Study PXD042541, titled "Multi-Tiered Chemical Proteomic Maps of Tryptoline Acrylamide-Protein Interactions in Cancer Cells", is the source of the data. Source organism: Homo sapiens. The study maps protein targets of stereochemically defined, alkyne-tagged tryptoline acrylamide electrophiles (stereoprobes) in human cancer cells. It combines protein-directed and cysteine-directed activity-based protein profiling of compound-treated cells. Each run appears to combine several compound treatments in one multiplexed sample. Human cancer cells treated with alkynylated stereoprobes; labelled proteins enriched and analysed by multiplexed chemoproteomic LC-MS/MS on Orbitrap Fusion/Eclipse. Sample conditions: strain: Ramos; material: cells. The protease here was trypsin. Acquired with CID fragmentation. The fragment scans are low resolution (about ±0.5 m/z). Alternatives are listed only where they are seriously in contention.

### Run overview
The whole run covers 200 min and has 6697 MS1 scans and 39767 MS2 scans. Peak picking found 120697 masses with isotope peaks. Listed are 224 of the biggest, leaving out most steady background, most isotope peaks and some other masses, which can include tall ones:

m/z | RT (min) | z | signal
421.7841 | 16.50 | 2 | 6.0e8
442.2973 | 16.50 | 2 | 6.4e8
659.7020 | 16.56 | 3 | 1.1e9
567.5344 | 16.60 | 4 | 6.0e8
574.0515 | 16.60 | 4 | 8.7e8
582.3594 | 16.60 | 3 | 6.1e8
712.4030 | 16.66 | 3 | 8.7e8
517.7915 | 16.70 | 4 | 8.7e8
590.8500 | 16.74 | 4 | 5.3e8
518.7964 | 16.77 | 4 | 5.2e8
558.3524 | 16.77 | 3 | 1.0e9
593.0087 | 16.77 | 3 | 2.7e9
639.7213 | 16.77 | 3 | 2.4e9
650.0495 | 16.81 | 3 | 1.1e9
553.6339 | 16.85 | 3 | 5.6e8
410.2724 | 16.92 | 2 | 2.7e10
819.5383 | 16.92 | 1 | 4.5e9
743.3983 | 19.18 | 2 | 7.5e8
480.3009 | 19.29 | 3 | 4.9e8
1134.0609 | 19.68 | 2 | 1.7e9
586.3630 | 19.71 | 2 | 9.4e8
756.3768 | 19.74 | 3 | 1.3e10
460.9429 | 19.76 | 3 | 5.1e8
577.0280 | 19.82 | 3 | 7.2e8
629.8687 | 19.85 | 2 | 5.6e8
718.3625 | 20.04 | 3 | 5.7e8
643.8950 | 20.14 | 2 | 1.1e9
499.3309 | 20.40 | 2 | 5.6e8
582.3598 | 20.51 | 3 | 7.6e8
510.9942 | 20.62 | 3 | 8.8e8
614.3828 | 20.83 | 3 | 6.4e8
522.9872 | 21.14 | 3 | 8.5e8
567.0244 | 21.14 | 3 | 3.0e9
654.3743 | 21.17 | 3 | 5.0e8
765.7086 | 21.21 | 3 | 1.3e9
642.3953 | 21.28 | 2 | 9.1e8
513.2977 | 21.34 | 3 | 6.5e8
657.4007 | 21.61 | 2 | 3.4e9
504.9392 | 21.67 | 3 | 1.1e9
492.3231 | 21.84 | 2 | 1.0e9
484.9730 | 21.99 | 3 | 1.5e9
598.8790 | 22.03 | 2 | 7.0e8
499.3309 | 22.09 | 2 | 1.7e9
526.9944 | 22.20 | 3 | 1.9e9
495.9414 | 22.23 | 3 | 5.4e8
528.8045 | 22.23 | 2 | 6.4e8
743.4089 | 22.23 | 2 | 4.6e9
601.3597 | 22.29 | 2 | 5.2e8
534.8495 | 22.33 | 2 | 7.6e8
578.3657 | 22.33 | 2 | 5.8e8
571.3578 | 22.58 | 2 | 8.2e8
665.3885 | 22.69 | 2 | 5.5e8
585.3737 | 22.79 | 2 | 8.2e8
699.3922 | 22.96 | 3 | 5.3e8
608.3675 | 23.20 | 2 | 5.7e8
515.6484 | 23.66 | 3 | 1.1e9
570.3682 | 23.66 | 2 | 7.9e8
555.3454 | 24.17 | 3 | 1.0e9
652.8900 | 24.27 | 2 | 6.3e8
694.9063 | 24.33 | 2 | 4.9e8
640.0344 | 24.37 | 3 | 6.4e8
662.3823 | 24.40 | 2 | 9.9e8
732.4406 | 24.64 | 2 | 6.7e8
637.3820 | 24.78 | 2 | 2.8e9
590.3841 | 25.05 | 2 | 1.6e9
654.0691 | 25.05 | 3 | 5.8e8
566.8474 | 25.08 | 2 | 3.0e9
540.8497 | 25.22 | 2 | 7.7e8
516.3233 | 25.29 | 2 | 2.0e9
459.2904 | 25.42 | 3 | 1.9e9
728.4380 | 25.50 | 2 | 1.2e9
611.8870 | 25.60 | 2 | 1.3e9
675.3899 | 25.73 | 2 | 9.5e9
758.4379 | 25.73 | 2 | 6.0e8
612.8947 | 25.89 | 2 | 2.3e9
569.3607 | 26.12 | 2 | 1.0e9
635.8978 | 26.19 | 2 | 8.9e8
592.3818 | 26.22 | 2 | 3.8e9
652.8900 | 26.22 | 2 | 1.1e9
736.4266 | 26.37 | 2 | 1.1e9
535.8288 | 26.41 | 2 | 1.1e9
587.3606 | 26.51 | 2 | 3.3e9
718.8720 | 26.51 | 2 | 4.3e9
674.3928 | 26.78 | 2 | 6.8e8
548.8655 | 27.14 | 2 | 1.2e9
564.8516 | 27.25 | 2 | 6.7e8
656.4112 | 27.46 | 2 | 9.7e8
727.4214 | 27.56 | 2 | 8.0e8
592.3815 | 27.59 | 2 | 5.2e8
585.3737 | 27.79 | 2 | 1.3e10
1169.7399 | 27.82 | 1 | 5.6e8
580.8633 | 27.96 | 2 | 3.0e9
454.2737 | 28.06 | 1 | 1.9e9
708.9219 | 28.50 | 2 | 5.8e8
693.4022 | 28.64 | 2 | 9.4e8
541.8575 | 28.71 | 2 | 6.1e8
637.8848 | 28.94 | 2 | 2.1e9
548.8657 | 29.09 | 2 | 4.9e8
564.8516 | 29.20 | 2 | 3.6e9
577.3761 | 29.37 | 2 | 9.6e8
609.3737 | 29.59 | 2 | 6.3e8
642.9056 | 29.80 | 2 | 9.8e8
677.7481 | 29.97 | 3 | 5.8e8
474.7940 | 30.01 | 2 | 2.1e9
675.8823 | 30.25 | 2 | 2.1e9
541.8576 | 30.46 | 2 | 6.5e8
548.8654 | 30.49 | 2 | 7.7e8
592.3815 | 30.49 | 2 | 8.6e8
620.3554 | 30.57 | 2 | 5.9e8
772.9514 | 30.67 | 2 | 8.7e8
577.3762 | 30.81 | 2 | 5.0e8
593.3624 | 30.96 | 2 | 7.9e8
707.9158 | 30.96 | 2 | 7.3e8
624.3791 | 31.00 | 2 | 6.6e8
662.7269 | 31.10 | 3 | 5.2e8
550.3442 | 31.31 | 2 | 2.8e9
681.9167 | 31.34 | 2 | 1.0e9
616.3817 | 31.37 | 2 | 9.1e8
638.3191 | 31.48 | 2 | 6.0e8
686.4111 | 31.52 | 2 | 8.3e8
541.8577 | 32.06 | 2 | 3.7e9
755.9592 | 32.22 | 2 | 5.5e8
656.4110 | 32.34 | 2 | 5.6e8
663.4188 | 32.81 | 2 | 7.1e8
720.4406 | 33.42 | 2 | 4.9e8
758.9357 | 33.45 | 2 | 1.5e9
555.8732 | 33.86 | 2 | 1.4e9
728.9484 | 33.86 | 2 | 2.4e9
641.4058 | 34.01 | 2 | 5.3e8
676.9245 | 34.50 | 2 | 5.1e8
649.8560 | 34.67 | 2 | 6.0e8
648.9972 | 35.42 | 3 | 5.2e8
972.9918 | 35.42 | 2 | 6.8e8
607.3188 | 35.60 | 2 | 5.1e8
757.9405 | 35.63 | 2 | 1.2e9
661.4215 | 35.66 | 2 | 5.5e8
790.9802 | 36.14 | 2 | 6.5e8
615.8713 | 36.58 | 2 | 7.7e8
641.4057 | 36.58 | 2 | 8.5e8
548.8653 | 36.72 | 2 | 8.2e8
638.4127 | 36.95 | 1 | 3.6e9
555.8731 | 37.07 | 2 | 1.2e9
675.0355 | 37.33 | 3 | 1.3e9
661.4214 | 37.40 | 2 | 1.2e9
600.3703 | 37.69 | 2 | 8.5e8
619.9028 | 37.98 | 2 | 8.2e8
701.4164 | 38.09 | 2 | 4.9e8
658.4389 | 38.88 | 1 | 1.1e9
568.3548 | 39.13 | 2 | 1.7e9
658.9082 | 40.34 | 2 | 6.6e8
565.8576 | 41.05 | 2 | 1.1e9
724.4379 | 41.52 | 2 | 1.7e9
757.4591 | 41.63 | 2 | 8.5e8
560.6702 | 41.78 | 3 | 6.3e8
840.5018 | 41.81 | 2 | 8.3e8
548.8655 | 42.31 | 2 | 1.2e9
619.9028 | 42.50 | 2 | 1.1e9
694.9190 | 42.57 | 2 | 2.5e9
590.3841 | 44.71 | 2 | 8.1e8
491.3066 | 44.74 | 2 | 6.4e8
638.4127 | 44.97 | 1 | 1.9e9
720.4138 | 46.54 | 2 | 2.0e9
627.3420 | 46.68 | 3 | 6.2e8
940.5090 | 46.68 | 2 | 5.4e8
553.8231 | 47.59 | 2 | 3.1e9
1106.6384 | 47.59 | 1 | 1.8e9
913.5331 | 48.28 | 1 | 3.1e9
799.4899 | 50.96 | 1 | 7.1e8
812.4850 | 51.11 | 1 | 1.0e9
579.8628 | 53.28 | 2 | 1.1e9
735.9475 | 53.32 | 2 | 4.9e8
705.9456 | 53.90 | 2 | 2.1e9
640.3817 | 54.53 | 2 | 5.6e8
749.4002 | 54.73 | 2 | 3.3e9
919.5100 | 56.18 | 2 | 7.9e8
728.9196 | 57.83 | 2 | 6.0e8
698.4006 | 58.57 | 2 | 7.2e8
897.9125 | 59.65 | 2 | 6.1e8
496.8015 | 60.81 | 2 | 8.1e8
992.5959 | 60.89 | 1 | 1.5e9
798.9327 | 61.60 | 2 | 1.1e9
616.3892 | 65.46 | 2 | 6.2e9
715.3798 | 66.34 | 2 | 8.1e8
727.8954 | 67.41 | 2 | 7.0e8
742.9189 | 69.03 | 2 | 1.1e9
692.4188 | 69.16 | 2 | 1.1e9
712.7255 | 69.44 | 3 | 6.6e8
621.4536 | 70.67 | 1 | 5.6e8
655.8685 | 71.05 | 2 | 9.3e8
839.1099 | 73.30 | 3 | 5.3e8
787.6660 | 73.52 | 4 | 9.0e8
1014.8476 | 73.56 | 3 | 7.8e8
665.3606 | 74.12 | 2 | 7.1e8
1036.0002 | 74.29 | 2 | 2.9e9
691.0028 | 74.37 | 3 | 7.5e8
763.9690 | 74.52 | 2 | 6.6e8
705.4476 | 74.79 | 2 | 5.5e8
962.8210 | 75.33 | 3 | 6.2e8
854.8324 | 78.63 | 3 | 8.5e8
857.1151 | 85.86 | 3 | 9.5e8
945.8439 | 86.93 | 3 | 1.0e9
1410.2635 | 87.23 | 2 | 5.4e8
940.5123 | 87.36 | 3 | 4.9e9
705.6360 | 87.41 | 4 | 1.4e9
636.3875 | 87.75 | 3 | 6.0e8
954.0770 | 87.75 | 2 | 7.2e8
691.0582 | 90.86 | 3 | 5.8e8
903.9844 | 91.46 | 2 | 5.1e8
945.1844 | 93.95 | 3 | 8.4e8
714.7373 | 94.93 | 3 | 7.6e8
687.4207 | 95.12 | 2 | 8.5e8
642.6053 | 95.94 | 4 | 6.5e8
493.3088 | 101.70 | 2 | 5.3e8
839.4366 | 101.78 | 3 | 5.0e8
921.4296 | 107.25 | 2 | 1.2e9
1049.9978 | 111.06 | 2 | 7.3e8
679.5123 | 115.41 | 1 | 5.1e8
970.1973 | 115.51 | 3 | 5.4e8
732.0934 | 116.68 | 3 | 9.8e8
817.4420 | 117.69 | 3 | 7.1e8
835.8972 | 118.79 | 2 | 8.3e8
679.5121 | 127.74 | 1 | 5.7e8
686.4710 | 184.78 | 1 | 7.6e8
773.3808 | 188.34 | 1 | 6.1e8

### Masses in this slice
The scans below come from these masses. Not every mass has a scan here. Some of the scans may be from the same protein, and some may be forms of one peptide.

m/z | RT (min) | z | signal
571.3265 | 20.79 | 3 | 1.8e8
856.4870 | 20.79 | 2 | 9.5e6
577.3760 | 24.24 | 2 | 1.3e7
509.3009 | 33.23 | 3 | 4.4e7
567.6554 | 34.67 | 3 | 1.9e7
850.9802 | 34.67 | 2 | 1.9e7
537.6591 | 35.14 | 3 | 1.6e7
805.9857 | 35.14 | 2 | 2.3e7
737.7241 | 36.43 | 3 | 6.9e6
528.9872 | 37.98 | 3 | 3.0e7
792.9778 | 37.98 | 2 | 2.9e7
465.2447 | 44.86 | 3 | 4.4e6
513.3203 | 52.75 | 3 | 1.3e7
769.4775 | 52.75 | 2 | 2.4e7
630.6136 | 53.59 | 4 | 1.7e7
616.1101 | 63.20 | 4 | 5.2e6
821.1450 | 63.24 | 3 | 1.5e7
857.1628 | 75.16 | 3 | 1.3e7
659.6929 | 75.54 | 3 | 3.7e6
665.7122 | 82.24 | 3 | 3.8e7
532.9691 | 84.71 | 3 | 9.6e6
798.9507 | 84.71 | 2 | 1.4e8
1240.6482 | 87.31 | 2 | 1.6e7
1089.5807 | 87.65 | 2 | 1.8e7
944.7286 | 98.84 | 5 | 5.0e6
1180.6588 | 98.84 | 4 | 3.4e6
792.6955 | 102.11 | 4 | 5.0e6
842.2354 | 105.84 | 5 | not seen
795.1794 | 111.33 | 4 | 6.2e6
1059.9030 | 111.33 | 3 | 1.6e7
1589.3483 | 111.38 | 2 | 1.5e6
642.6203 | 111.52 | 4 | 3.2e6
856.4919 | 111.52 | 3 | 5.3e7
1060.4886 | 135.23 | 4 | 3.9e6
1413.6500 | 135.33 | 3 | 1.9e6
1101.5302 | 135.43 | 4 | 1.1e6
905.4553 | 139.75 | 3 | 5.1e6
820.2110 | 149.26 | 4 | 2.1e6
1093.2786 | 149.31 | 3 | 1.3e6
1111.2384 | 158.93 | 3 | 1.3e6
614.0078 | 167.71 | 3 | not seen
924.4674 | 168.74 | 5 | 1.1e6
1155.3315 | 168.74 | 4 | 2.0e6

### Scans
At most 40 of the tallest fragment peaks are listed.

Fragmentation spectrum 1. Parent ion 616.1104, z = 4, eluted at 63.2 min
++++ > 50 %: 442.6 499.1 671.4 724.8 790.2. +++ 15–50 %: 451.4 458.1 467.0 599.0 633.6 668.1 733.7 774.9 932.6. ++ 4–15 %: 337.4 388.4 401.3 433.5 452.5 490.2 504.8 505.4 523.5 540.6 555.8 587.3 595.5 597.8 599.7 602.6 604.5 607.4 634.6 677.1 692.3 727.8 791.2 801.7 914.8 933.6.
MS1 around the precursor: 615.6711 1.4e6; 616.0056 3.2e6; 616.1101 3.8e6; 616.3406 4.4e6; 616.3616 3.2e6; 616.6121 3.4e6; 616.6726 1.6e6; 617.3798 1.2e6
ID: [TMTpro]-M[Oxidation]EEQGLADASLLK[TMTpro]K[TMTpro] [near certain]
From: Ataxin-10 (ATXN10, Q9UBB4)
Interpreted peaks:
ion	m/z
y_2²⁺	442.6
y_1	451.4
y_1 isotope	452.5
y_3²⁺	499.1
b_7²⁺	540.6
b_8²⁺	597.8
y_5²⁺	599.0
b_9²⁺	633.6
b_10-H2O²⁺	668.1
b_10²⁺	677.1
b_3-H2O or y_7²⁺	692.3
y_8²⁺	727.8
b_11²⁺	733.7
b_12²⁺	790.2

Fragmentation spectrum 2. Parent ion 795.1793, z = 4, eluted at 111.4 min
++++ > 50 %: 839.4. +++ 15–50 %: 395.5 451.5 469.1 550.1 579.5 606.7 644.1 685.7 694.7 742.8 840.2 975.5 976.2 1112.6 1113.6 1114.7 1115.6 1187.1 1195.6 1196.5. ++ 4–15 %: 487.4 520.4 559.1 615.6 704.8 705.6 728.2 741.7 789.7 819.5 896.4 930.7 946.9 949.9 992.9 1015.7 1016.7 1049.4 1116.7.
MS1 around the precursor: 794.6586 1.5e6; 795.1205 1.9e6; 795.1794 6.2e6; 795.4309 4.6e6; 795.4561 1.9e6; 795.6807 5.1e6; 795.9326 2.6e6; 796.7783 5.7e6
ID: [TMTpro]-NTPSPDVTLGTNPGTEDIQFPIQK[TMTpro] [very likely]
From: SURP and G-patch domain-containing protein 2 (SUGP2, Q8IX01)
Interpreted peaks:
ion	m/z
y_4²⁺	395.5
y_1	451.5
y_5²⁺	469.1
b_2	520.4
y_2	579.5
b_12-H2O²⁺	742.8
y_4	789.7
y_12²⁺	839.4
y_13²⁺	896.4
y_14²⁺	946.9
b_7	1015.7

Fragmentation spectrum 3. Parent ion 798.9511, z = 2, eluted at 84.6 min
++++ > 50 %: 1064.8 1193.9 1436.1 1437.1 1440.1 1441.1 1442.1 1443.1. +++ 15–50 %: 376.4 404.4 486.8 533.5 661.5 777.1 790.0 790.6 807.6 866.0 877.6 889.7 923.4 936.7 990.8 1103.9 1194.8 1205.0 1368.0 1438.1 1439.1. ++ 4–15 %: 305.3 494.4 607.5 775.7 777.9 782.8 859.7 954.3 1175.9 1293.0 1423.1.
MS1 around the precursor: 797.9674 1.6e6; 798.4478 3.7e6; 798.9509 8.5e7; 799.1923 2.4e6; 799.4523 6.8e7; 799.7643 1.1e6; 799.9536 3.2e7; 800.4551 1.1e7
ID: [TMTpro]-VEQESLLTAFR [near certain]
From: Ataxin-10 (ATXN10, Q9UBB4)
Interpreted peaks:
ion	m/z
y_2-NH3	305.3
a_1 or y_3-NH3	376.4
b_1	404.4
y_4	494.4
b_2	533.5
y_5	607.5
b_3	661.5
precursor-H2O²⁺	790.0
y_7	807.6
b_5-H2O	859.7
b_5	877.6
y_8	936.7
b_6	990.8
y_9	1064.8
b_7	1103.9
y_10-H2O	1175.9
y_10	1193.9
y_10 isotope	1194.8
b_8	1205.0
b_10	1423.1

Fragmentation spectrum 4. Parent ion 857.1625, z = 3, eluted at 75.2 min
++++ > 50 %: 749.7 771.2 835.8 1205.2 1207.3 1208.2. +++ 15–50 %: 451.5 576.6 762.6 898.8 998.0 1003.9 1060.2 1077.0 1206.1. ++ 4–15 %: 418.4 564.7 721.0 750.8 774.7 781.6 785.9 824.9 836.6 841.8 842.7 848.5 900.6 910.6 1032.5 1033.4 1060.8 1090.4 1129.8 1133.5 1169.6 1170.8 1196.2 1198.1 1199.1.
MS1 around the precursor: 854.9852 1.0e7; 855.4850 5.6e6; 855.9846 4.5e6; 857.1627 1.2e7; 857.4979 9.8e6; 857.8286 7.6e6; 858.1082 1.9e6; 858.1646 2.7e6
ID: [TMTpro]-ISAPTPEEK[TMTpro]EEWIK[TMTpro] [near certain]
From: Cytohesin-1 (CYTH1, Q15438)
Interpreted peaks:
ion	m/z
b_1	418.4
y_1	451.5
y_2	564.7
b_3	576.6
b_5	774.7
b_9²⁺	781.6
y_7²⁺	785.9
y_9²⁺	898.8
b_11²⁺	910.6
y_11²⁺	998.0
b_12²⁺	1003.9
y_12²⁺	1033.4
b_13²⁺	1060.2
y_13²⁺	1077.0
b_8	1129.8

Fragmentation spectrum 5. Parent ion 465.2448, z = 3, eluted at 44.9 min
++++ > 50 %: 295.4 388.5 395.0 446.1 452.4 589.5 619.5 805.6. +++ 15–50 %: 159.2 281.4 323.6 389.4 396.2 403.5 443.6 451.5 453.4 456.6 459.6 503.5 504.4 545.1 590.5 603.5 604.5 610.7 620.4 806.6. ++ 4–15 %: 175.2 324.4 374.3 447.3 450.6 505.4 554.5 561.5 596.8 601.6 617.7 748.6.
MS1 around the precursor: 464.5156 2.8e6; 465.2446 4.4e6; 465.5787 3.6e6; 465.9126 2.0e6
ID: [TMTpro]-FHWDDTIR [near certain]
From: Ubinuclein-2 (UBN2, Q6ZU65)
Interpreted peaks:
ion	m/z
imm(W)	159.2
y_1	175.2
b_2²⁺	295.4
b_3²⁺	388.5
y_3	389.4
y_6²⁺	403.5
b_4²⁺	446.1
b_1	452.4
b_1 isotope	453.4
precursor-H2O³⁺	459.6
b_5²⁺	503.5
b_6-H2O²⁺	545.1
a_2	561.5
b_2	589.5
b_2 isotope	590.5
b_7-H2O²⁺	601.6
b_7²⁺	610.7
y_5	619.5
y_5 isotope	620.4
y_6	805.6
y_6 isotope	806.6

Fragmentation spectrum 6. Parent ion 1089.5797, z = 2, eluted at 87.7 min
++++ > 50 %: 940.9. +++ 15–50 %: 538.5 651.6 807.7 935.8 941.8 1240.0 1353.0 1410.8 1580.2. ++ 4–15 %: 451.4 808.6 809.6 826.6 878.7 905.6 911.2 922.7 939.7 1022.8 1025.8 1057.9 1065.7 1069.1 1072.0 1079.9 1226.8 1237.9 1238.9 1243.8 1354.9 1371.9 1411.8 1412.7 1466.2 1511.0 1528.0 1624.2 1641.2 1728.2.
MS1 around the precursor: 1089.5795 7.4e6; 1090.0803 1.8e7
ID: NENLQNLLC[Carbamidomethyl]GSGAGVISK[TMTpro] [near certain]
From: Mitochondrial thiamine pyrophosphate carrier (SLC25A19, Q9HC21)
Interpreted peaks:
ion	m/z
y_1	451.4
y_2	538.5
y_3	651.6
y_5	807.7
b_7-NH3	809.6
b_7	826.6
y_6	878.7
y_15²⁺	911.2
b_8-NH3	922.7
y_7	935.8
b_8	939.7
y_8	1022.8
y_9	1079.9
b_11-NH3	1226.8
y_10	1240.0
b_11	1243.8
y_11	1353.0
b_13-NH3	1354.9
b_13	1371.9
b_14-H2O	1410.8
b_14-H2O isotope	1411.8
y_12	1466.2
b_15-NH3	1511.0
b_15	1528.0
y_13	1580.2
b_16-NH3	1624.2
b_16	1641.2
b_17	1728.2

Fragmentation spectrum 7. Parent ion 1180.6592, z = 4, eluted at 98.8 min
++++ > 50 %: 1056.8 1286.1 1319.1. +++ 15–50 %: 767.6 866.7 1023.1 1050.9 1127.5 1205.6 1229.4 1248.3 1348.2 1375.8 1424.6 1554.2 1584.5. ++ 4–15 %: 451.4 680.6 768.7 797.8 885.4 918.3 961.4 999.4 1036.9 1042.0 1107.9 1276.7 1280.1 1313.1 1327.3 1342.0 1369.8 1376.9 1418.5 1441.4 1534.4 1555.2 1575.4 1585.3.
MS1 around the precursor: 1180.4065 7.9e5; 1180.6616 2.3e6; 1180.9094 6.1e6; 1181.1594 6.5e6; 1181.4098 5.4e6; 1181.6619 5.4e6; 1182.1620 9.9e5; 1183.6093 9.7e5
ID: [TMTpro]-TLDAEVVEK[TMTpro]PAK[TMTpro]EETVVENATPDYAAGLVSTQK[TMTpro] [very likely]
From: Negative elongation factor A (NELFA, Q9H3P2)
Interpreted peaks:
ion	m/z
y_1	451.4
y_3	680.6
y_4	767.6
y_4 isotope	768.7
b_9²⁺	797.8
y_5	866.7
b_17³⁺	918.3
b_19³⁺	999.4
y_7	1036.9
y_8	1107.9
y_10	1342.0
y_12	1554.2
y_12 isotope	1555.2

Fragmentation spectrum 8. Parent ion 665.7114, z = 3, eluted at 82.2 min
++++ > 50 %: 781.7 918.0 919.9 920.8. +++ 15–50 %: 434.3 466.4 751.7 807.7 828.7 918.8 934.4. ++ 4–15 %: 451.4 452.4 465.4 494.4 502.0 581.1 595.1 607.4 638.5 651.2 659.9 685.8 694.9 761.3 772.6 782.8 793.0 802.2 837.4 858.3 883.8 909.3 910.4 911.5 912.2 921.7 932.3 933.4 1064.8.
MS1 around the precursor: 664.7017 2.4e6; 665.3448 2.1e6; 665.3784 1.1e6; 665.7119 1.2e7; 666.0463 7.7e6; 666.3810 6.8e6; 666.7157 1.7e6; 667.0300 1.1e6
Compared with scan 3, this peptide measures about 398.22 Da heavier. Shared peaks include scan 3's y_4, y_5, y_7 and y_9.
ID: [TMTpro]-ELRVEQESLLTAFR [near certain]
From: Ataxin-10 (ATXN10, Q9UBB4)
Interpreted peaks:
ion	m/z
b_1	434.3
b_5²⁺	466.4
y_4	494.4
b_7²⁺	595.1
y_5	607.4
precursor-H2O³⁺	659.9
b_9²⁺	694.9
b_10²⁺	751.7
y_13-H2O²⁺	772.6
y_13²⁺	781.7
b_11-H2O²⁺	793.0
b_11²⁺	802.2
y_7	807.7
b_12-H2O²⁺	828.7
b_13²⁺	911.5
y_9	1064.8

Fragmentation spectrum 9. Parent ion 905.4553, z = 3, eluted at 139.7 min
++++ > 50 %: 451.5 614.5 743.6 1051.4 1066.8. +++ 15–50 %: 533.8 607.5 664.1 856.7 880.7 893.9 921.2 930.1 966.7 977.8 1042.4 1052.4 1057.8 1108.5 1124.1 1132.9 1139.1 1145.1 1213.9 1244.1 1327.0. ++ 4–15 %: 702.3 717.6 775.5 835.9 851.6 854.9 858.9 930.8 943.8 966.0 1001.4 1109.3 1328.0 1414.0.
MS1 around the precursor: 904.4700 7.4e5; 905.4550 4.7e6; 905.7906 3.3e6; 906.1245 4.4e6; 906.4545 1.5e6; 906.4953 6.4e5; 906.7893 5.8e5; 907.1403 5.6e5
ID: [TMTpro]-EDPAYWFLSDENSLEYK[TMTpro] [near certain]
From: SURP and G-patch domain-containing protein 2 (SUGP2, Q8IX01)
Interpreted peaks:
ion	m/z
y_1	451.5
b_7²⁺	607.5
y_2	614.5
b_8²⁺	664.1
b_4	717.6
y_3	743.6
y_4	856.7
b_5	880.7
b_13-H2O²⁺	921.2
b_13²⁺	930.1
y_5	943.8
b_14-H2O²⁺	977.8
b_15-H2O²⁺	1042.4
b_15²⁺	1051.4
y_6	1057.8
b_6	1066.8
b_16²⁺	1132.9
b_7	1213.9
b_8	1327.0
b_8 isotope	1328.0
b_9	1414.0

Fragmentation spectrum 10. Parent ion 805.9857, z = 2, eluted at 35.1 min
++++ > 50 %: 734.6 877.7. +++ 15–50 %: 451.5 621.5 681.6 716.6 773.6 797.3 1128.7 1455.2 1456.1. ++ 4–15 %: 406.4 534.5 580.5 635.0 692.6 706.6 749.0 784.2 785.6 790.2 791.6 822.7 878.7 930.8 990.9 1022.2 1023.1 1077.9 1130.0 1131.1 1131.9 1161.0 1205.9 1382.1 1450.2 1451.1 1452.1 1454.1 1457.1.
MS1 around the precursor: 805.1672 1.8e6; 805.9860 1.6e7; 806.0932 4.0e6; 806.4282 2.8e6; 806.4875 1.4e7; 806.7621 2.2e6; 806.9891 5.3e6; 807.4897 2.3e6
ID: [TMTpro]-TQSLPVTEK[TMTpro] [near certain]
From: Anillin (ANLN, Q9NQW6)
Interpreted peaks:
ion	m/z
b_1	406.4
y_1	451.5
b_2	534.5
y_2	580.5
b_3	621.5
y_3	681.6
a_4	706.6
b_4-H2O	716.6
b_4	734.6
precursor-H2O²⁺	797.3
y_5	877.7
y_5 isotope	878.7
b_6	930.8
y_6	990.9
y_7	1077.9
y_8	1205.9

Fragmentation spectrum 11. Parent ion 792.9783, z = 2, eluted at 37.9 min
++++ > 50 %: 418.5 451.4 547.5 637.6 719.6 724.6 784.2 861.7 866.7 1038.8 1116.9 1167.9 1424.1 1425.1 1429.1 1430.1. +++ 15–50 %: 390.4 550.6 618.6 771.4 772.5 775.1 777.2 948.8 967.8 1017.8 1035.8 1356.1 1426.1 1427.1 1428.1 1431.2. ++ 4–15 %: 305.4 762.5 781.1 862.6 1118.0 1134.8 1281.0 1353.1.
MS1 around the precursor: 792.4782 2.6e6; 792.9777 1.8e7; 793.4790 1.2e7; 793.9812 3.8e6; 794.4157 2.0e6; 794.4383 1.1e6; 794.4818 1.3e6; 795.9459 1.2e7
ID: [TMTpro]-LEATAASSVK[TMTpro] [near certain]
From: Anillin (ANLN, Q9NQW6)
Interpreted peaks:
ion	m/z
a_1	390.4
b_1	418.5
y_1	451.4
b_2	547.5
y_2	550.6
b_3	618.6
y_3	637.6
b_4	719.6
y_4	724.6
precursor-H2O²⁺	784.2
b_6	861.7
b_6 isotope	862.6
y_6	866.7
b_7	948.8
y_7	967.8
b_8-H2O	1017.8
b_8	1035.8
y_8	1038.8
b_9	1134.8
y_9	1167.9

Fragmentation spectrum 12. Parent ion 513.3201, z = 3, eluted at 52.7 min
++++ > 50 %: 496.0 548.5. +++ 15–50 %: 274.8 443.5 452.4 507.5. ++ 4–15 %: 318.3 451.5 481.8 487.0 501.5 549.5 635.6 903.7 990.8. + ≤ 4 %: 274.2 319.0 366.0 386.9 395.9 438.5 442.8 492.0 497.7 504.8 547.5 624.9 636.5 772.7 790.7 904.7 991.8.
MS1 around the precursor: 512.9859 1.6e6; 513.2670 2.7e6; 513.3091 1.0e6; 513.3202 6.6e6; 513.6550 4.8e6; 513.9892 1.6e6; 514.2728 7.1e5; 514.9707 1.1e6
ID: [TMTpro]-VIEGSLSPK[TMTpro] [near certain]
From: SURP and G-patch domain-containing protein 2 (SUGP2, Q8IX01)
Interpreted peaks:
ion	m/z
y_2²⁺	274.8
y_3²⁺	318.3
b_5-H2O²⁺	386.9
b_5²⁺	395.9
b_6-H2O²⁺	443.5
y_1	451.5
b_6²⁺	452.4
b_7-H2O²⁺	487.0
b_7²⁺	496.0
precursor-H2O³⁺	507.5
y_2	548.5
y_2 isotope	549.5
y_3	635.6
y_3 isotope	636.5
b_5-H2O	772.7
b_5	790.7
b_6	903.7
b_6 isotope	904.7
b_7	990.8
b_7 isotope	991.8

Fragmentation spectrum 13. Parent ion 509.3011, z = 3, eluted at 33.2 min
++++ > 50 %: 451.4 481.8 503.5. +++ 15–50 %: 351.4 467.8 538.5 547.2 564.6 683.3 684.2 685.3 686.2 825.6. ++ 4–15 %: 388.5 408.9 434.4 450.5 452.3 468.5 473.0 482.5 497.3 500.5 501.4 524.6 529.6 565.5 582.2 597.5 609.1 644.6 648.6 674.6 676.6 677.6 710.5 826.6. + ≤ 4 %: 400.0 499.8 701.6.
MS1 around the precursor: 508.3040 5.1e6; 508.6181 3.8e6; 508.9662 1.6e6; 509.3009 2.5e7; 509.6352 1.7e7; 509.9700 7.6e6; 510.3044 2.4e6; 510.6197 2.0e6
ID: [TMTpro]-EYIDHLK[TMTpro] [near certain]
From: SURP and G-patch domain-containing protein 2 (SUGP2, Q8IX01)
Interpreted peaks:
ion	m/z
y_3²⁺	351.4
y_4²⁺	408.9
b_1	434.4
y_1	451.4
y_1 isotope	452.3
b_5-H2O²⁺	473.0
b_5²⁺	481.8
precursor-H2O³⁺	503.5
b_6²⁺	538.5
y_6²⁺	547.2
y_2	564.6
y_2 isotope	565.5
b_2	597.5
y_3	701.6
b_3	710.5
b_4	825.6
b_4 isotope	826.6

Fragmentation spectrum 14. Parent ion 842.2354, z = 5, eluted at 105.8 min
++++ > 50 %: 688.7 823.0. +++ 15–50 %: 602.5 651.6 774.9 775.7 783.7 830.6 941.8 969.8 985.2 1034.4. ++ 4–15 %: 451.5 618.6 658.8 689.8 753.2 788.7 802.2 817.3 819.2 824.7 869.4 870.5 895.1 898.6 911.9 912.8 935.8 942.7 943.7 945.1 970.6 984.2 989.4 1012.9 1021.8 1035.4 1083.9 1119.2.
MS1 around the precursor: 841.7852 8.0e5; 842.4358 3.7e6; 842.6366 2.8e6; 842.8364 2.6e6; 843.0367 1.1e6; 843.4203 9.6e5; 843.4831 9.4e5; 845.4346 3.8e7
ID: [TMTpro]-SLIPDIK[TMTpro]PLAGQEAVVDLHADDSRIS[Phospho]EDETER [toss-up]; else [TMTpro]-SLIPDIK[TMTpro]PLAGQEAVVDLHADDS[Phospho]RISEDETER [long shot]; else [TMTpro]-SLIPDIK[TMTpro]PLAGQEAVVDLHADDSRISEDET[Phospho]ER [long shot]
From: Apoptotic chromatin condensation inducer in the nucleus (ACIN1, Q9UKV3), if the peptide is right
Interpreted peaks, assuming the first:
ion	m/z
y_10-H3PO4²⁺	602.5
b_3	618.6
y_10²⁺	651.6
b_7²⁺	688.7
y_13-H3PO4²⁺	753.2
precursor-H3PO4⁵⁺	823.0
b_5	830.6
b_22³⁺	969.8
b_14²⁺	1021.8
y_17²⁺	1034.4
y_18²⁺	1083.9
y_19²⁺	1119.2

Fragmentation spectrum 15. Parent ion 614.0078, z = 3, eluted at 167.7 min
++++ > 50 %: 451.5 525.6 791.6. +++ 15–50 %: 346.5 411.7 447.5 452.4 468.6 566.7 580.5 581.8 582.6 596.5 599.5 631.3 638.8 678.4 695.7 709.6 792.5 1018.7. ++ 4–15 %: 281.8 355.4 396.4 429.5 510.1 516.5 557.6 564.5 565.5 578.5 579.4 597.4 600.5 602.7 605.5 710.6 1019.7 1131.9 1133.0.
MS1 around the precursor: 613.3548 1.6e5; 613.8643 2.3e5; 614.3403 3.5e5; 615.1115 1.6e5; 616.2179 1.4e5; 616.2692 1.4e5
ID: DSFSQLINLLEEK[TMTpro] [near certain]
From: ADP-ribosylation factor-like protein 15 (ARL15, Q9NXU5)
Interpreted peaks:
ion	m/z
y_3²⁺	355.4
b_7²⁺	396.4
y_1	451.5
y_1 isotope	452.4
y_5²⁺	468.6
b_9²⁺	510.1
y_6-H2O²⁺	516.5
y_6²⁺	525.6
b_10-H2O²⁺	557.6
b_5	565.5
b_10²⁺	566.7
y_2	580.5
y_7²⁺	581.8
b_11²⁺	631.3
y_8²⁺	638.8
b_6	678.4
b_12²⁺	695.7
y_3	709.6
y_3 isotope	710.6
b_7	791.6
b_7 isotope	792.5
b_9	1018.7
b_9 isotope	1019.7
b_10	1131.9
b_10 isotope	1133.0

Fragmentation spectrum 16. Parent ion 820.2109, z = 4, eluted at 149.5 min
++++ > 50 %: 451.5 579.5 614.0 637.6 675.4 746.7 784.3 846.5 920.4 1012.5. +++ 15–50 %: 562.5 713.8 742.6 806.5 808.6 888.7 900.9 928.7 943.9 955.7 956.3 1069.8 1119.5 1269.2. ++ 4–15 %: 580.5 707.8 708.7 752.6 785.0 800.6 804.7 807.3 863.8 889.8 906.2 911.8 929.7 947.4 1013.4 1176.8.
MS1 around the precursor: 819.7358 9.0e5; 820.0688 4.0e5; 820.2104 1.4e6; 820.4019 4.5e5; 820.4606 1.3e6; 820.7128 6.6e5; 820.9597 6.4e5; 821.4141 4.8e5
ID: [TMTpro]-M[Oxidation]K[TMTpro]ELEENLNIAIDVIDAYQK[TMTpro] [near certain]
From: Ataxin-10 (ATXN10, Q9UBB4)
Interpreted peaks:
ion	m/z
y_1	451.5
y_2-NH3	562.5
y_2	579.5
y_2 isotope	580.5
y_3	742.6
b_8²⁺	806.5
b_9²⁺	863.8
b_10²⁺	920.4
y_5	928.7
y_5 isotope	929.7
b_11²⁺	955.7
y_15²⁺ or b_12²⁺	1012.5
b_13²⁺	1069.8
b_14²⁺	1119.5

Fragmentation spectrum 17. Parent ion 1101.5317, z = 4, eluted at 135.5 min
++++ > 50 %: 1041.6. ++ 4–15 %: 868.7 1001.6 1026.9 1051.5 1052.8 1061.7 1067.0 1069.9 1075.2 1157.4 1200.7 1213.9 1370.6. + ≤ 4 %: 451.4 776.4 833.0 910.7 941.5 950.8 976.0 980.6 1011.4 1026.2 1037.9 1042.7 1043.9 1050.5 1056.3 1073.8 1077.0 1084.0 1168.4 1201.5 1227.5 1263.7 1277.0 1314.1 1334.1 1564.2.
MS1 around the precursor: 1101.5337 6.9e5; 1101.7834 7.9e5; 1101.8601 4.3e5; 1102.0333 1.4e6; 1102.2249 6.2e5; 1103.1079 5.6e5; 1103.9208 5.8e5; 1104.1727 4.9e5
ID: [TMTpro]-MQELNNEINMQQTVIYQASQALNC[Carbamidomethyl]C[Carbamidomethyl]VDEEHGK[TMTpro] [very likely]
From: Anillin (ANLN, Q9NQW6)
Interpreted peaks:
ion	m/z
y_1	451.4
y_10²⁺	776.4
y_11²⁺	833.0
y_12²⁺	868.7
y_14²⁺	976.0
y_15²⁺	1011.4
y_17²⁺	1157.4

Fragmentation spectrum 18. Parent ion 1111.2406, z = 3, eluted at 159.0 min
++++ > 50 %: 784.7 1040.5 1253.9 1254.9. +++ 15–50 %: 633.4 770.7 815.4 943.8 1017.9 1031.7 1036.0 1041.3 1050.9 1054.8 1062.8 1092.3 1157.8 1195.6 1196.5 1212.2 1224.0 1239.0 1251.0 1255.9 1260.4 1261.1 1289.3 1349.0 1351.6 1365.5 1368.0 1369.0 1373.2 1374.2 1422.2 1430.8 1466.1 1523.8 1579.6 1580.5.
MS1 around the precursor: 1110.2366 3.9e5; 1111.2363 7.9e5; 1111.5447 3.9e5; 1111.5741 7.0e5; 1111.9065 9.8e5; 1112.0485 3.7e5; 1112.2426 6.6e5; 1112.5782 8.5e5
ID: [TMTpro]-SFPDTGSLNLELEEQNPNVQDILGELR [very likely]
From: Negative elongation factor A (NELFA, Q9H3P2)
Interpreted peaks:
ion	m/z
y_7	815.4
y_8	943.8
b_16²⁺	1040.5
y_21²⁺	1212.2
b_9	1224.0
y_11	1253.9
y_11 isotope	1254.9
y_24²⁺	1349.0
y_12	1368.0
y_12 isotope	1369.0
b_22²⁺	1373.2
b_11	1466.1
b_26²⁺	1579.6

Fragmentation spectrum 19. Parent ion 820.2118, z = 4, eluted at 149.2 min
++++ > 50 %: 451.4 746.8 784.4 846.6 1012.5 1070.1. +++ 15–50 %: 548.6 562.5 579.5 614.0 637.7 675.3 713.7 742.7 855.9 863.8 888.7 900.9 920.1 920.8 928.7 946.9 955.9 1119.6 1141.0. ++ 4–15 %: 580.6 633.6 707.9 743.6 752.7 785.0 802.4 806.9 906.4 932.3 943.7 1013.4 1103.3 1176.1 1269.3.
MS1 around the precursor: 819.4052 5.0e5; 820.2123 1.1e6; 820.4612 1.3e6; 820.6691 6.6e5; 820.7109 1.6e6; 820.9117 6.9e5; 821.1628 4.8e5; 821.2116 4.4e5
Same precursor as scan 16 and at about the same time. Recurring here: scan 16's b_9²⁺, b_10²⁺, b_11²⁺, b_14²⁺, y_1, y_2, y_3 and y_5.
ID: [TMTpro]-M[Oxidation]K[TMTpro]ELEENLNIAIDVIDAYQK[TMTpro] [near certain]
From: Ataxin-10 (ATXN10, Q9UBB4)
Interpreted peaks:
ion	m/z
y_1	451.4
y_2	579.5
y_2 isotope	580.6
y_3	742.7
y_3 isotope	743.6
b_8²⁺	806.9
b_9²⁺	863.8
b_10²⁺	920.1
y_5	928.7
b_11²⁺	955.9
y_15²⁺ or b_12²⁺	1012.5
b_14²⁺	1119.6
b_15²⁺	1176.1

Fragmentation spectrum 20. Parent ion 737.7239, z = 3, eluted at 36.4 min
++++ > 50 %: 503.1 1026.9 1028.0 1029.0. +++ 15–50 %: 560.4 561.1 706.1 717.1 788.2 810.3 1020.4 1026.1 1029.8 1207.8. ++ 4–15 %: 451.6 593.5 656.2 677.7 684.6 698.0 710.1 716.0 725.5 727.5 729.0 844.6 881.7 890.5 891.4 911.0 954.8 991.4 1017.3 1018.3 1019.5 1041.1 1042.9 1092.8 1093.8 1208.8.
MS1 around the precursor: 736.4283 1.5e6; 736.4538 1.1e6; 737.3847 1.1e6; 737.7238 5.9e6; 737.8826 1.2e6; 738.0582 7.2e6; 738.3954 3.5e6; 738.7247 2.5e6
ID: [TMTpro]-SSNPSISDDSYFRK[TMTpro] [very likely]
From: SURP and G-patch domain-containing protein 2 (SUGP2, Q8IX01)
Interpreted peaks:
ion	m/z
y_5²⁺	503.1
y_6²⁺	560.4
b_3	593.5
y_11²⁺	810.3
b_6	890.5
b_6 isotope	891.4
b_8	1092.8
b_8 isotope	1093.8
b_9	1207.8
b_9 isotope	1208.8

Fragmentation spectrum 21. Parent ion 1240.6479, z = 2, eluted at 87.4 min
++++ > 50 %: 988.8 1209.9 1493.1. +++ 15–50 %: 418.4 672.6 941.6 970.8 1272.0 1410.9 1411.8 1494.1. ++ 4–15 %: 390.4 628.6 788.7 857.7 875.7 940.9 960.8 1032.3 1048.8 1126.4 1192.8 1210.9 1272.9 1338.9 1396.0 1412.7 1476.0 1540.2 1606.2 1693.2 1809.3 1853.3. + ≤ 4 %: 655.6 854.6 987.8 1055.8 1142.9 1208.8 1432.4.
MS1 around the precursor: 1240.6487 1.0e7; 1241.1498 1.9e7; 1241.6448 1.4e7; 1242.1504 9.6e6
ID: [TMTpro]-LPLC[Carbamidomethyl]SLPGEPGNGPDQQLQR [near certain]
From: Ataxin-7-like protein 3B (ATXN7L3B, Q96GX2)
Interpreted peaks:
ion	m/z
a_1	390.4
b_1	418.4
b_3	628.6
y_5-NH3	655.6
y_5	672.6
b_4	788.7
b_5-H2O	857.7
b_5	875.7
y_8	941.6
a_6	960.8
b_6-H2O	970.8
b_6	988.8
y_19²⁺	1032.3
y_9	1055.8
b_8	1142.9
y_11-NH3	1192.8
y_11	1209.9
y_11 isotope	1210.9
b_9	1272.0
b_9 isotope	1272.9
y_12	1338.9
y_13	1396.0
y_14-NH3	1476.0
y_14	1493.1
y_14 isotope	1494.1
b_12	1540.2
y_15	1606.2
y_16	1693.2
b_15	1809.3
y_17	1853.3

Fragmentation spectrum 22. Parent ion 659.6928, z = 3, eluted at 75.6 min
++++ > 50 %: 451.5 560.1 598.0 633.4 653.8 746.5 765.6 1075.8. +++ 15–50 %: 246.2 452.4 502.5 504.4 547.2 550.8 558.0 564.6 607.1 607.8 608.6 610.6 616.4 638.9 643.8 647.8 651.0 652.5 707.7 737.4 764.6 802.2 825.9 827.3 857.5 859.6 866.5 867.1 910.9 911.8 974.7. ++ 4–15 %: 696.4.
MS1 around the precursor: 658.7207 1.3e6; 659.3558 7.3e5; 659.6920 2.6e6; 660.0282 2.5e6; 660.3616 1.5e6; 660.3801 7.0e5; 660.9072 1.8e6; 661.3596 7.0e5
ID: [TMTpro]-YLALHTDLLEEEAR [near certain]
From: Splicing factor, suppressor of white-apricot homolog (SFSWAP, Q12872)
Interpreted peaks:
ion	m/z
y_2	246.2
b_6²⁺	502.5
y_4	504.4
b_7²⁺	560.1
y_10²⁺	607.1
b_8-H2O²⁺	607.8
b_8²⁺ or y_5-NH3	616.4
y_5	633.4
b_3	652.5
precursor-H2O³⁺	653.8
b_10²⁺	737.4
y_6	746.5
b_4	765.6
b_11²⁺	802.2
b_12-H2O²⁺	857.5
y_7	859.6
b_12²⁺	866.5
y_8	974.7
y_9	1075.8

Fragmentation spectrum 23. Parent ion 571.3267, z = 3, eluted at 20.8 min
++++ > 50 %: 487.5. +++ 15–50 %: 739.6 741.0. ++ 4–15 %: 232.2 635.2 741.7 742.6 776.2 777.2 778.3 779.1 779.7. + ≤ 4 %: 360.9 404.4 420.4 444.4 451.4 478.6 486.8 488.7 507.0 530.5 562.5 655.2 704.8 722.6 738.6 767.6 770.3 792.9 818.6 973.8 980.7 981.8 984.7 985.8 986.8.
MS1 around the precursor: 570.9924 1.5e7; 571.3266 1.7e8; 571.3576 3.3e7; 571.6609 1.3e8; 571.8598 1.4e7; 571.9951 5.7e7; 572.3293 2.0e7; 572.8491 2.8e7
ID: [TMTpro]-VGYDPK[TMTpro]PDGR [very likely]
From: Mitochondrial thiamine pyrophosphate carrier (SLC25A19, Q9HC21)
Interpreted peaks:
ion	m/z
y_2	232.2
y_6²⁺	487.5
b_6²⁺	635.2
b_4	739.6
b_8²⁺	741.0

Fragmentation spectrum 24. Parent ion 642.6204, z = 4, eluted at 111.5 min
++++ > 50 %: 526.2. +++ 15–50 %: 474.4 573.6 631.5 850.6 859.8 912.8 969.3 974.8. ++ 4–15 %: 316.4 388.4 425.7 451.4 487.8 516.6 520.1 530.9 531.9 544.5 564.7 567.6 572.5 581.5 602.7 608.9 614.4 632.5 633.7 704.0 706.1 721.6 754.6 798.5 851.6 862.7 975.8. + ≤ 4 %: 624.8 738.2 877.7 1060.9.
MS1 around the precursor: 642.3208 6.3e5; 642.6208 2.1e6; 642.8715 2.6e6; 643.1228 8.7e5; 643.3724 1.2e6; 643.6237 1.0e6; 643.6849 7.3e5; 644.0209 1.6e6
ID: [TMTpro]-ITSDEPLTK[TMTpro]DDIPVFLR [near certain]
From: Ataxin-10 (ATXN10, Q9UBB4)
Interpreted peaks:
ion	m/z
y_5²⁺	316.4
b_6²⁺	474.4
y_8²⁺	487.8
y_4-H2O	516.6
b_8-H2O²⁺	572.5
y_12³⁺	573.6
b_8²⁺	581.5
y_5	631.5
y_5 isotope	632.5
y_9²⁺	704.0
b_4	721.6
y_10²⁺	754.6
b_5	850.6
b_5 isotope	851.6
y_7 or y_12²⁺	859.8
b_11²⁺	912.8
b_12²⁺	969.3
y_8	974.8
y_8 isotope	975.8
b_7	1060.9

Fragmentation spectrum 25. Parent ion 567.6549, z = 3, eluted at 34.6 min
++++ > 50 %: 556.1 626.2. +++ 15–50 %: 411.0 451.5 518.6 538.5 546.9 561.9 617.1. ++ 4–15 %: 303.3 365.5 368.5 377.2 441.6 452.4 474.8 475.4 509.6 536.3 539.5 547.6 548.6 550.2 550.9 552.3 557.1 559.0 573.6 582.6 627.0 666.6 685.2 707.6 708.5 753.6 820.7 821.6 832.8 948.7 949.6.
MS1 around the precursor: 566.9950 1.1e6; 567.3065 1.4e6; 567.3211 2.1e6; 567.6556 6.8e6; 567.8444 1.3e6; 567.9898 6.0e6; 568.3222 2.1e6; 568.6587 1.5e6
ID: [TMTpro]-EIC[Carbamidomethyl]LQSQSK[TMTpro] [near certain]
From: Anillin (ANLN, Q9NQW6)
Interpreted peaks:
ion	m/z
y_4-H2O²⁺	368.5
b_4²⁺	411.0
y_5²⁺	441.6
y_1	451.5
y_1 isotope	452.4
b_5²⁺	474.8
b_6-H2O²⁺	509.6
b_6²⁺	518.6
y_2	538.5
y_2 isotope	539.5
precursor-H2O³⁺	561.9
b_7-H2O²⁺	573.6
b_7²⁺	582.6
b_8-H2O²⁺	617.1
b_8²⁺	626.2
y_3	666.6
b_3	707.6
b_3 isotope	708.5
y_4	753.6
b_4	820.7
b_4 isotope	821.6
b_5	948.7
b_5 isotope	949.6

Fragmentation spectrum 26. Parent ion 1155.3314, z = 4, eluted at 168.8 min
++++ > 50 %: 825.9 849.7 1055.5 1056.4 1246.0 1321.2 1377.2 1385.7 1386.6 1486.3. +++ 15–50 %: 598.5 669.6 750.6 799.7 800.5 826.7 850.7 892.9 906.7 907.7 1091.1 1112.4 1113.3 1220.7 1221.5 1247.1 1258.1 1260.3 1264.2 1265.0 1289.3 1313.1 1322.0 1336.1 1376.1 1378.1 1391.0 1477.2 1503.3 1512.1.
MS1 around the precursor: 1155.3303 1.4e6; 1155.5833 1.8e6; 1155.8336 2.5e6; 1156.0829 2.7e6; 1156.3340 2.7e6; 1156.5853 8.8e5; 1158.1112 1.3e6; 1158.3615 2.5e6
ID: [TMTpro]-FVAQVGPEIEQFSIENSTDNPDLWFLHDQNSSAFK[TMTpro] [very likely]
From: SURP and G-patch domain-containing protein 2 (SUGP2, Q8IX01)
Interpreted peaks:
ion	m/z
y_2	598.5
y_3	669.6
b_4	750.6
y_11²⁺	799.7
b_5	849.7
b_5 isotope	850.7
b_6	906.7
y_16²⁺	1112.4
b_9	1246.0
b_9 isotope	1247.1

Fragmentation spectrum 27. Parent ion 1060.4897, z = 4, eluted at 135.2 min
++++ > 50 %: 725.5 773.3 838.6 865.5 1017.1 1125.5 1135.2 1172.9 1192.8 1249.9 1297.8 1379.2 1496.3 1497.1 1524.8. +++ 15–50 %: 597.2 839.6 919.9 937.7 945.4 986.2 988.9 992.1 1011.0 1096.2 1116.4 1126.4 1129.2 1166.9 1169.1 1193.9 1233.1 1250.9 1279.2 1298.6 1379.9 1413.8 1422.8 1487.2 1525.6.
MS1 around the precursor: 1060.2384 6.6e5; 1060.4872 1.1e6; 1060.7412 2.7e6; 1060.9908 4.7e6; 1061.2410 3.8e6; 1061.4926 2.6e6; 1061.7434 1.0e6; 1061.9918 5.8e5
ID: [TMTpro]-GSWEQDFGHPVSQESSWSQEYSFGPSAVLGDFGSSR [very likely]
From: SURP and G-patch domain-containing protein 2 (SUGP2, Q8IX01)
Interpreted peaks:
ion	m/z
y_12²⁺	597.2
y_7	725.5
b_11²⁺	773.3
y_8	838.6
y_8 isotope	839.6
y_9	937.7
b_14²⁺	945.4
b_15²⁺	988.9
b_17-H2O²⁺ or y_31³⁺	1116.4
y_12	1192.8
y_12 isotope	1193.9
y_13	1249.9
y_13 isotope	1250.9

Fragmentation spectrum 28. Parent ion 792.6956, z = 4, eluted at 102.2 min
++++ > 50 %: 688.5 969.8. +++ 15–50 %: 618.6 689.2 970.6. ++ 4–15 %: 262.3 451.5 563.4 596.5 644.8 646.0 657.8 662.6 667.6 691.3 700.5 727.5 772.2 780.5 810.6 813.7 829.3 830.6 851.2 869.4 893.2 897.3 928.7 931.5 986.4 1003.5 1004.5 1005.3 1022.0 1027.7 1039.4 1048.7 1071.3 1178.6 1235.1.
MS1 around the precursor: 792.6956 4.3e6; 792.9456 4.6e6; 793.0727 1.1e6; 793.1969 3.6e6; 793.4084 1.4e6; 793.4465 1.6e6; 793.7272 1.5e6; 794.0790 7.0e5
ID: [TMTpro]-SLIPDIK[TMTpro]PLAGQEAVVDLHADDSR [near certain]
From: Apoptotic chromatin condensation inducer in the nucleus (ACIN1, Q9UKV3)
Interpreted peaks:
ion	m/z
y_2	262.3
y_5	563.4
b_3	618.6
b_7²⁺	688.5
y_6	700.5
y_19³⁺	780.5
y_7	813.7
b_10²⁺	829.3
b_5	830.6
y_21³⁺	851.2
b_19³⁺	869.4
b_20³⁺	893.2
y_17²⁺	897.3
y_8	928.7
b_21³⁺	931.5
b_22³⁺	969.8
b_13²⁺	986.4
b_14²⁺	1022.0
y_9	1027.7
b_15²⁺	1071.3
b_17²⁺	1178.6
b_18²⁺	1235.1

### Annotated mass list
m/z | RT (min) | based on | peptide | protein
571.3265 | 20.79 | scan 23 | [TMTpro]-VGYDPK[TMTpro]PDGR | SLC25A19
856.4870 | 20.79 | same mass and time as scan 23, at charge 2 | [TMTpro]-VGYDPK[TMTpro]PDGR | SLC25A19
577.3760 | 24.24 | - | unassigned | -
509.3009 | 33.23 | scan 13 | [TMTpro]-EYIDHLK[TMTpro] | SUGP2
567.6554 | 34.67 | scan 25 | [TMTpro]-EIC[Carbamidomethyl]LQSQSK[TMTpro] | ANLN
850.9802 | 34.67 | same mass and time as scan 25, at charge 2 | [TMTpro]-EIC[Carbamidomethyl]LQSQSK[TMTpro] | ANLN
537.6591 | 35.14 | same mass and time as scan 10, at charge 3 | [TMTpro]-TQSLPVTEK[TMTpro] | ANLN
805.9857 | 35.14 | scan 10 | [TMTpro]-TQSLPVTEK[TMTpro] | ANLN
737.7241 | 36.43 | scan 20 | [TMTpro]-SSNPSISDDSYFRK[TMTpro] | SUGP2
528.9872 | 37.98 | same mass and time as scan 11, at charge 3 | [TMTpro]-LEATAASSVK[TMTpro] | ANLN
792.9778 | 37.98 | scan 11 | [TMTpro]-LEATAASSVK[TMTpro] | ANLN
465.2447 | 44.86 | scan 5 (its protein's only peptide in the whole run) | [TMTpro]-FHWDDTIR | UBN2 (rests on one peptide)
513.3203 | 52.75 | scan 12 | [TMTpro]-VIEGSLSPK[TMTpro] | SUGP2
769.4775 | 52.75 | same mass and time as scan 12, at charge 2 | [TMTpro]-VIEGSLSPK[TMTpro] | SUGP2
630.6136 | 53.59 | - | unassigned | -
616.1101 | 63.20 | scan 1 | [TMTpro]-M[Oxidation]EEQGLADASLLK[TMTpro]K[TMTpro] | ATXN10
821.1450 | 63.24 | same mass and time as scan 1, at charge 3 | [TMTpro]-M[Oxidation]EEQGLADASLLK[TMTpro]K[TMTpro] | ATXN10
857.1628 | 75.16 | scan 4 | [TMTpro]-ISAPTPEEK[TMTpro]EEWIK[TMTpro] | CYTH1
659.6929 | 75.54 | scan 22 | [TMTpro]-YLALHTDLLEEEAR | SFSWAP
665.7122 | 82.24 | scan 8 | [TMTpro]-ELRVEQESLLTAFR | ATXN10
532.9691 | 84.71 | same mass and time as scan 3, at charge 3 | [TMTpro]-VEQESLLTAFR | ATXN10
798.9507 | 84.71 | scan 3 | [TMTpro]-VEQESLLTAFR | ATXN10
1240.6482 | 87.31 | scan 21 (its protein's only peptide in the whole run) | [TMTpro]-LPLC[Carbamidomethyl]SLPGEPGNGPDQQLQR | ATXN7L3B (rests on one peptide)
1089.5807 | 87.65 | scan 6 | NENLQNLLC[Carbamidomethyl]GSGAGVISK[TMTpro] | SLC25A19
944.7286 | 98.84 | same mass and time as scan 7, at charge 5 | [TMTpro]-TLDAEVVEK[TMTpro]PAK[TMTpro]EETVVENATPDYAAGLVSTQK[TMTpro] | NELFA
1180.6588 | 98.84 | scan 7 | [TMTpro]-TLDAEVVEK[TMTpro]PAK[TMTpro]EETVVENATPDYAAGLVSTQK[TMTpro] | NELFA
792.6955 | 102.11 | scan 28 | [TMTpro]-SLIPDIK[TMTpro]PLAGQEAVVDLHADDSR | ACIN1
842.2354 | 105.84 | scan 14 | [TMTpro]-SLIPDIK[TMTpro]PLAGQEAVVDLHADDSRIS[Phospho]EDETER (only a guess) | ACIN1, if the peptide is right
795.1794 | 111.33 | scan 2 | [TMTpro]-NTPSPDVTLGTNPGTEDIQFPIQK[TMTpro] | SUGP2
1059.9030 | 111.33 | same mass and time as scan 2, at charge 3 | [TMTpro]-NTPSPDVTLGTNPGTEDIQFPIQK[TMTpro] | SUGP2
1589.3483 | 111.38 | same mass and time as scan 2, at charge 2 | [TMTpro]-NTPSPDVTLGTNPGTEDIQFPIQK[TMTpro] | SUGP2
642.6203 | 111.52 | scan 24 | [TMTpro]-ITSDEPLTK[TMTpro]DDIPVFLR | ATXN10
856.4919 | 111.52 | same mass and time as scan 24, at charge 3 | [TMTpro]-ITSDEPLTK[TMTpro]DDIPVFLR | ATXN10
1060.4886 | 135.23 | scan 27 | [TMTpro]-GSWEQDFGHPVSQESSWSQEYSFGPSAVLGDFGSSR | SUGP2
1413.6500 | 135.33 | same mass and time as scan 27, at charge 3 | [TMTpro]-GSWEQDFGHPVSQESSWSQEYSFGPSAVLGDFGSSR | SUGP2
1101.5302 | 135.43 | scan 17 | [TMTpro]-MQELNNEINMQQTVIYQASQALNC[Carbamidomethyl]C[Carbamidomethyl]VDEEHGK[TMTpro] | ANLN
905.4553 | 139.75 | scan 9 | [TMTpro]-EDPAYWFLSDENSLEYK[TMTpro] | SUGP2
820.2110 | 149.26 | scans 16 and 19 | [TMTpro]-M[Oxidation]K[TMTpro]ELEENLNIAIDVIDAYQK[TMTpro] | ATXN10
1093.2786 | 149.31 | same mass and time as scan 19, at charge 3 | [TMTpro]-M[Oxidation]K[TMTpro]ELEENLNIAIDVIDAYQK[TMTpro] | ATXN10
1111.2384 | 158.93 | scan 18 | [TMTpro]-SFPDTGSLNLELEEQNPNVQDILGELR | NELFA
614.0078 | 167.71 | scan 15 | DSFSQLINLLEEK[TMTpro] | ARL15
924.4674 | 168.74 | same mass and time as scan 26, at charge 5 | [TMTpro]-FVAQVGPEIEQFSIENSTDNPDLWFLHDQNSSAFK[TMTpro] | SUGP2
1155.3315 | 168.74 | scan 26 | [TMTpro]-FVAQVGPEIEQFSIENSTDNPDLWFLHDQNSSAFK[TMTpro] | SUGP2

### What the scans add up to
- Scans 1, 3, 8, 16, 19 and 24: 5 peptides of Ataxin-10 (ATXN10, Q9UBB4). These scans cover residues 120-133, 190-209, 254-270 and 439-452 of its 475 residues.
- Scans 2, 9, 12, 13, 20, 26 and 27: 7 peptides of SURP and G-patch domain-containing protein 2 (SUGP2, Q8IX01). These scans cover residues 92-105, 142-177, 274-297, 526-532, 597-605, 612-628 and 794-828 of its 1082 residues.
- Scans 6 and 23: 2 peptides of Mitochondrial thiamine pyrophosphate carrier (SLC25A19, Q9HC21). These scans cover residues 2-11 and 214-231 of its 320 residues.
- Scans 7 and 18: 2 peptides of Negative elongation factor A (NELFA, Q9H3P2). These scans cover residues 99-125 and 277-309 of its 528 residues.
- Scans 10, 11, 17 and 25: 4 peptides of Anillin (ANLN, Q9NQW6). These scans cover residues 134-143, 351-359, 483-491 and 720-751 of its 1124 residues.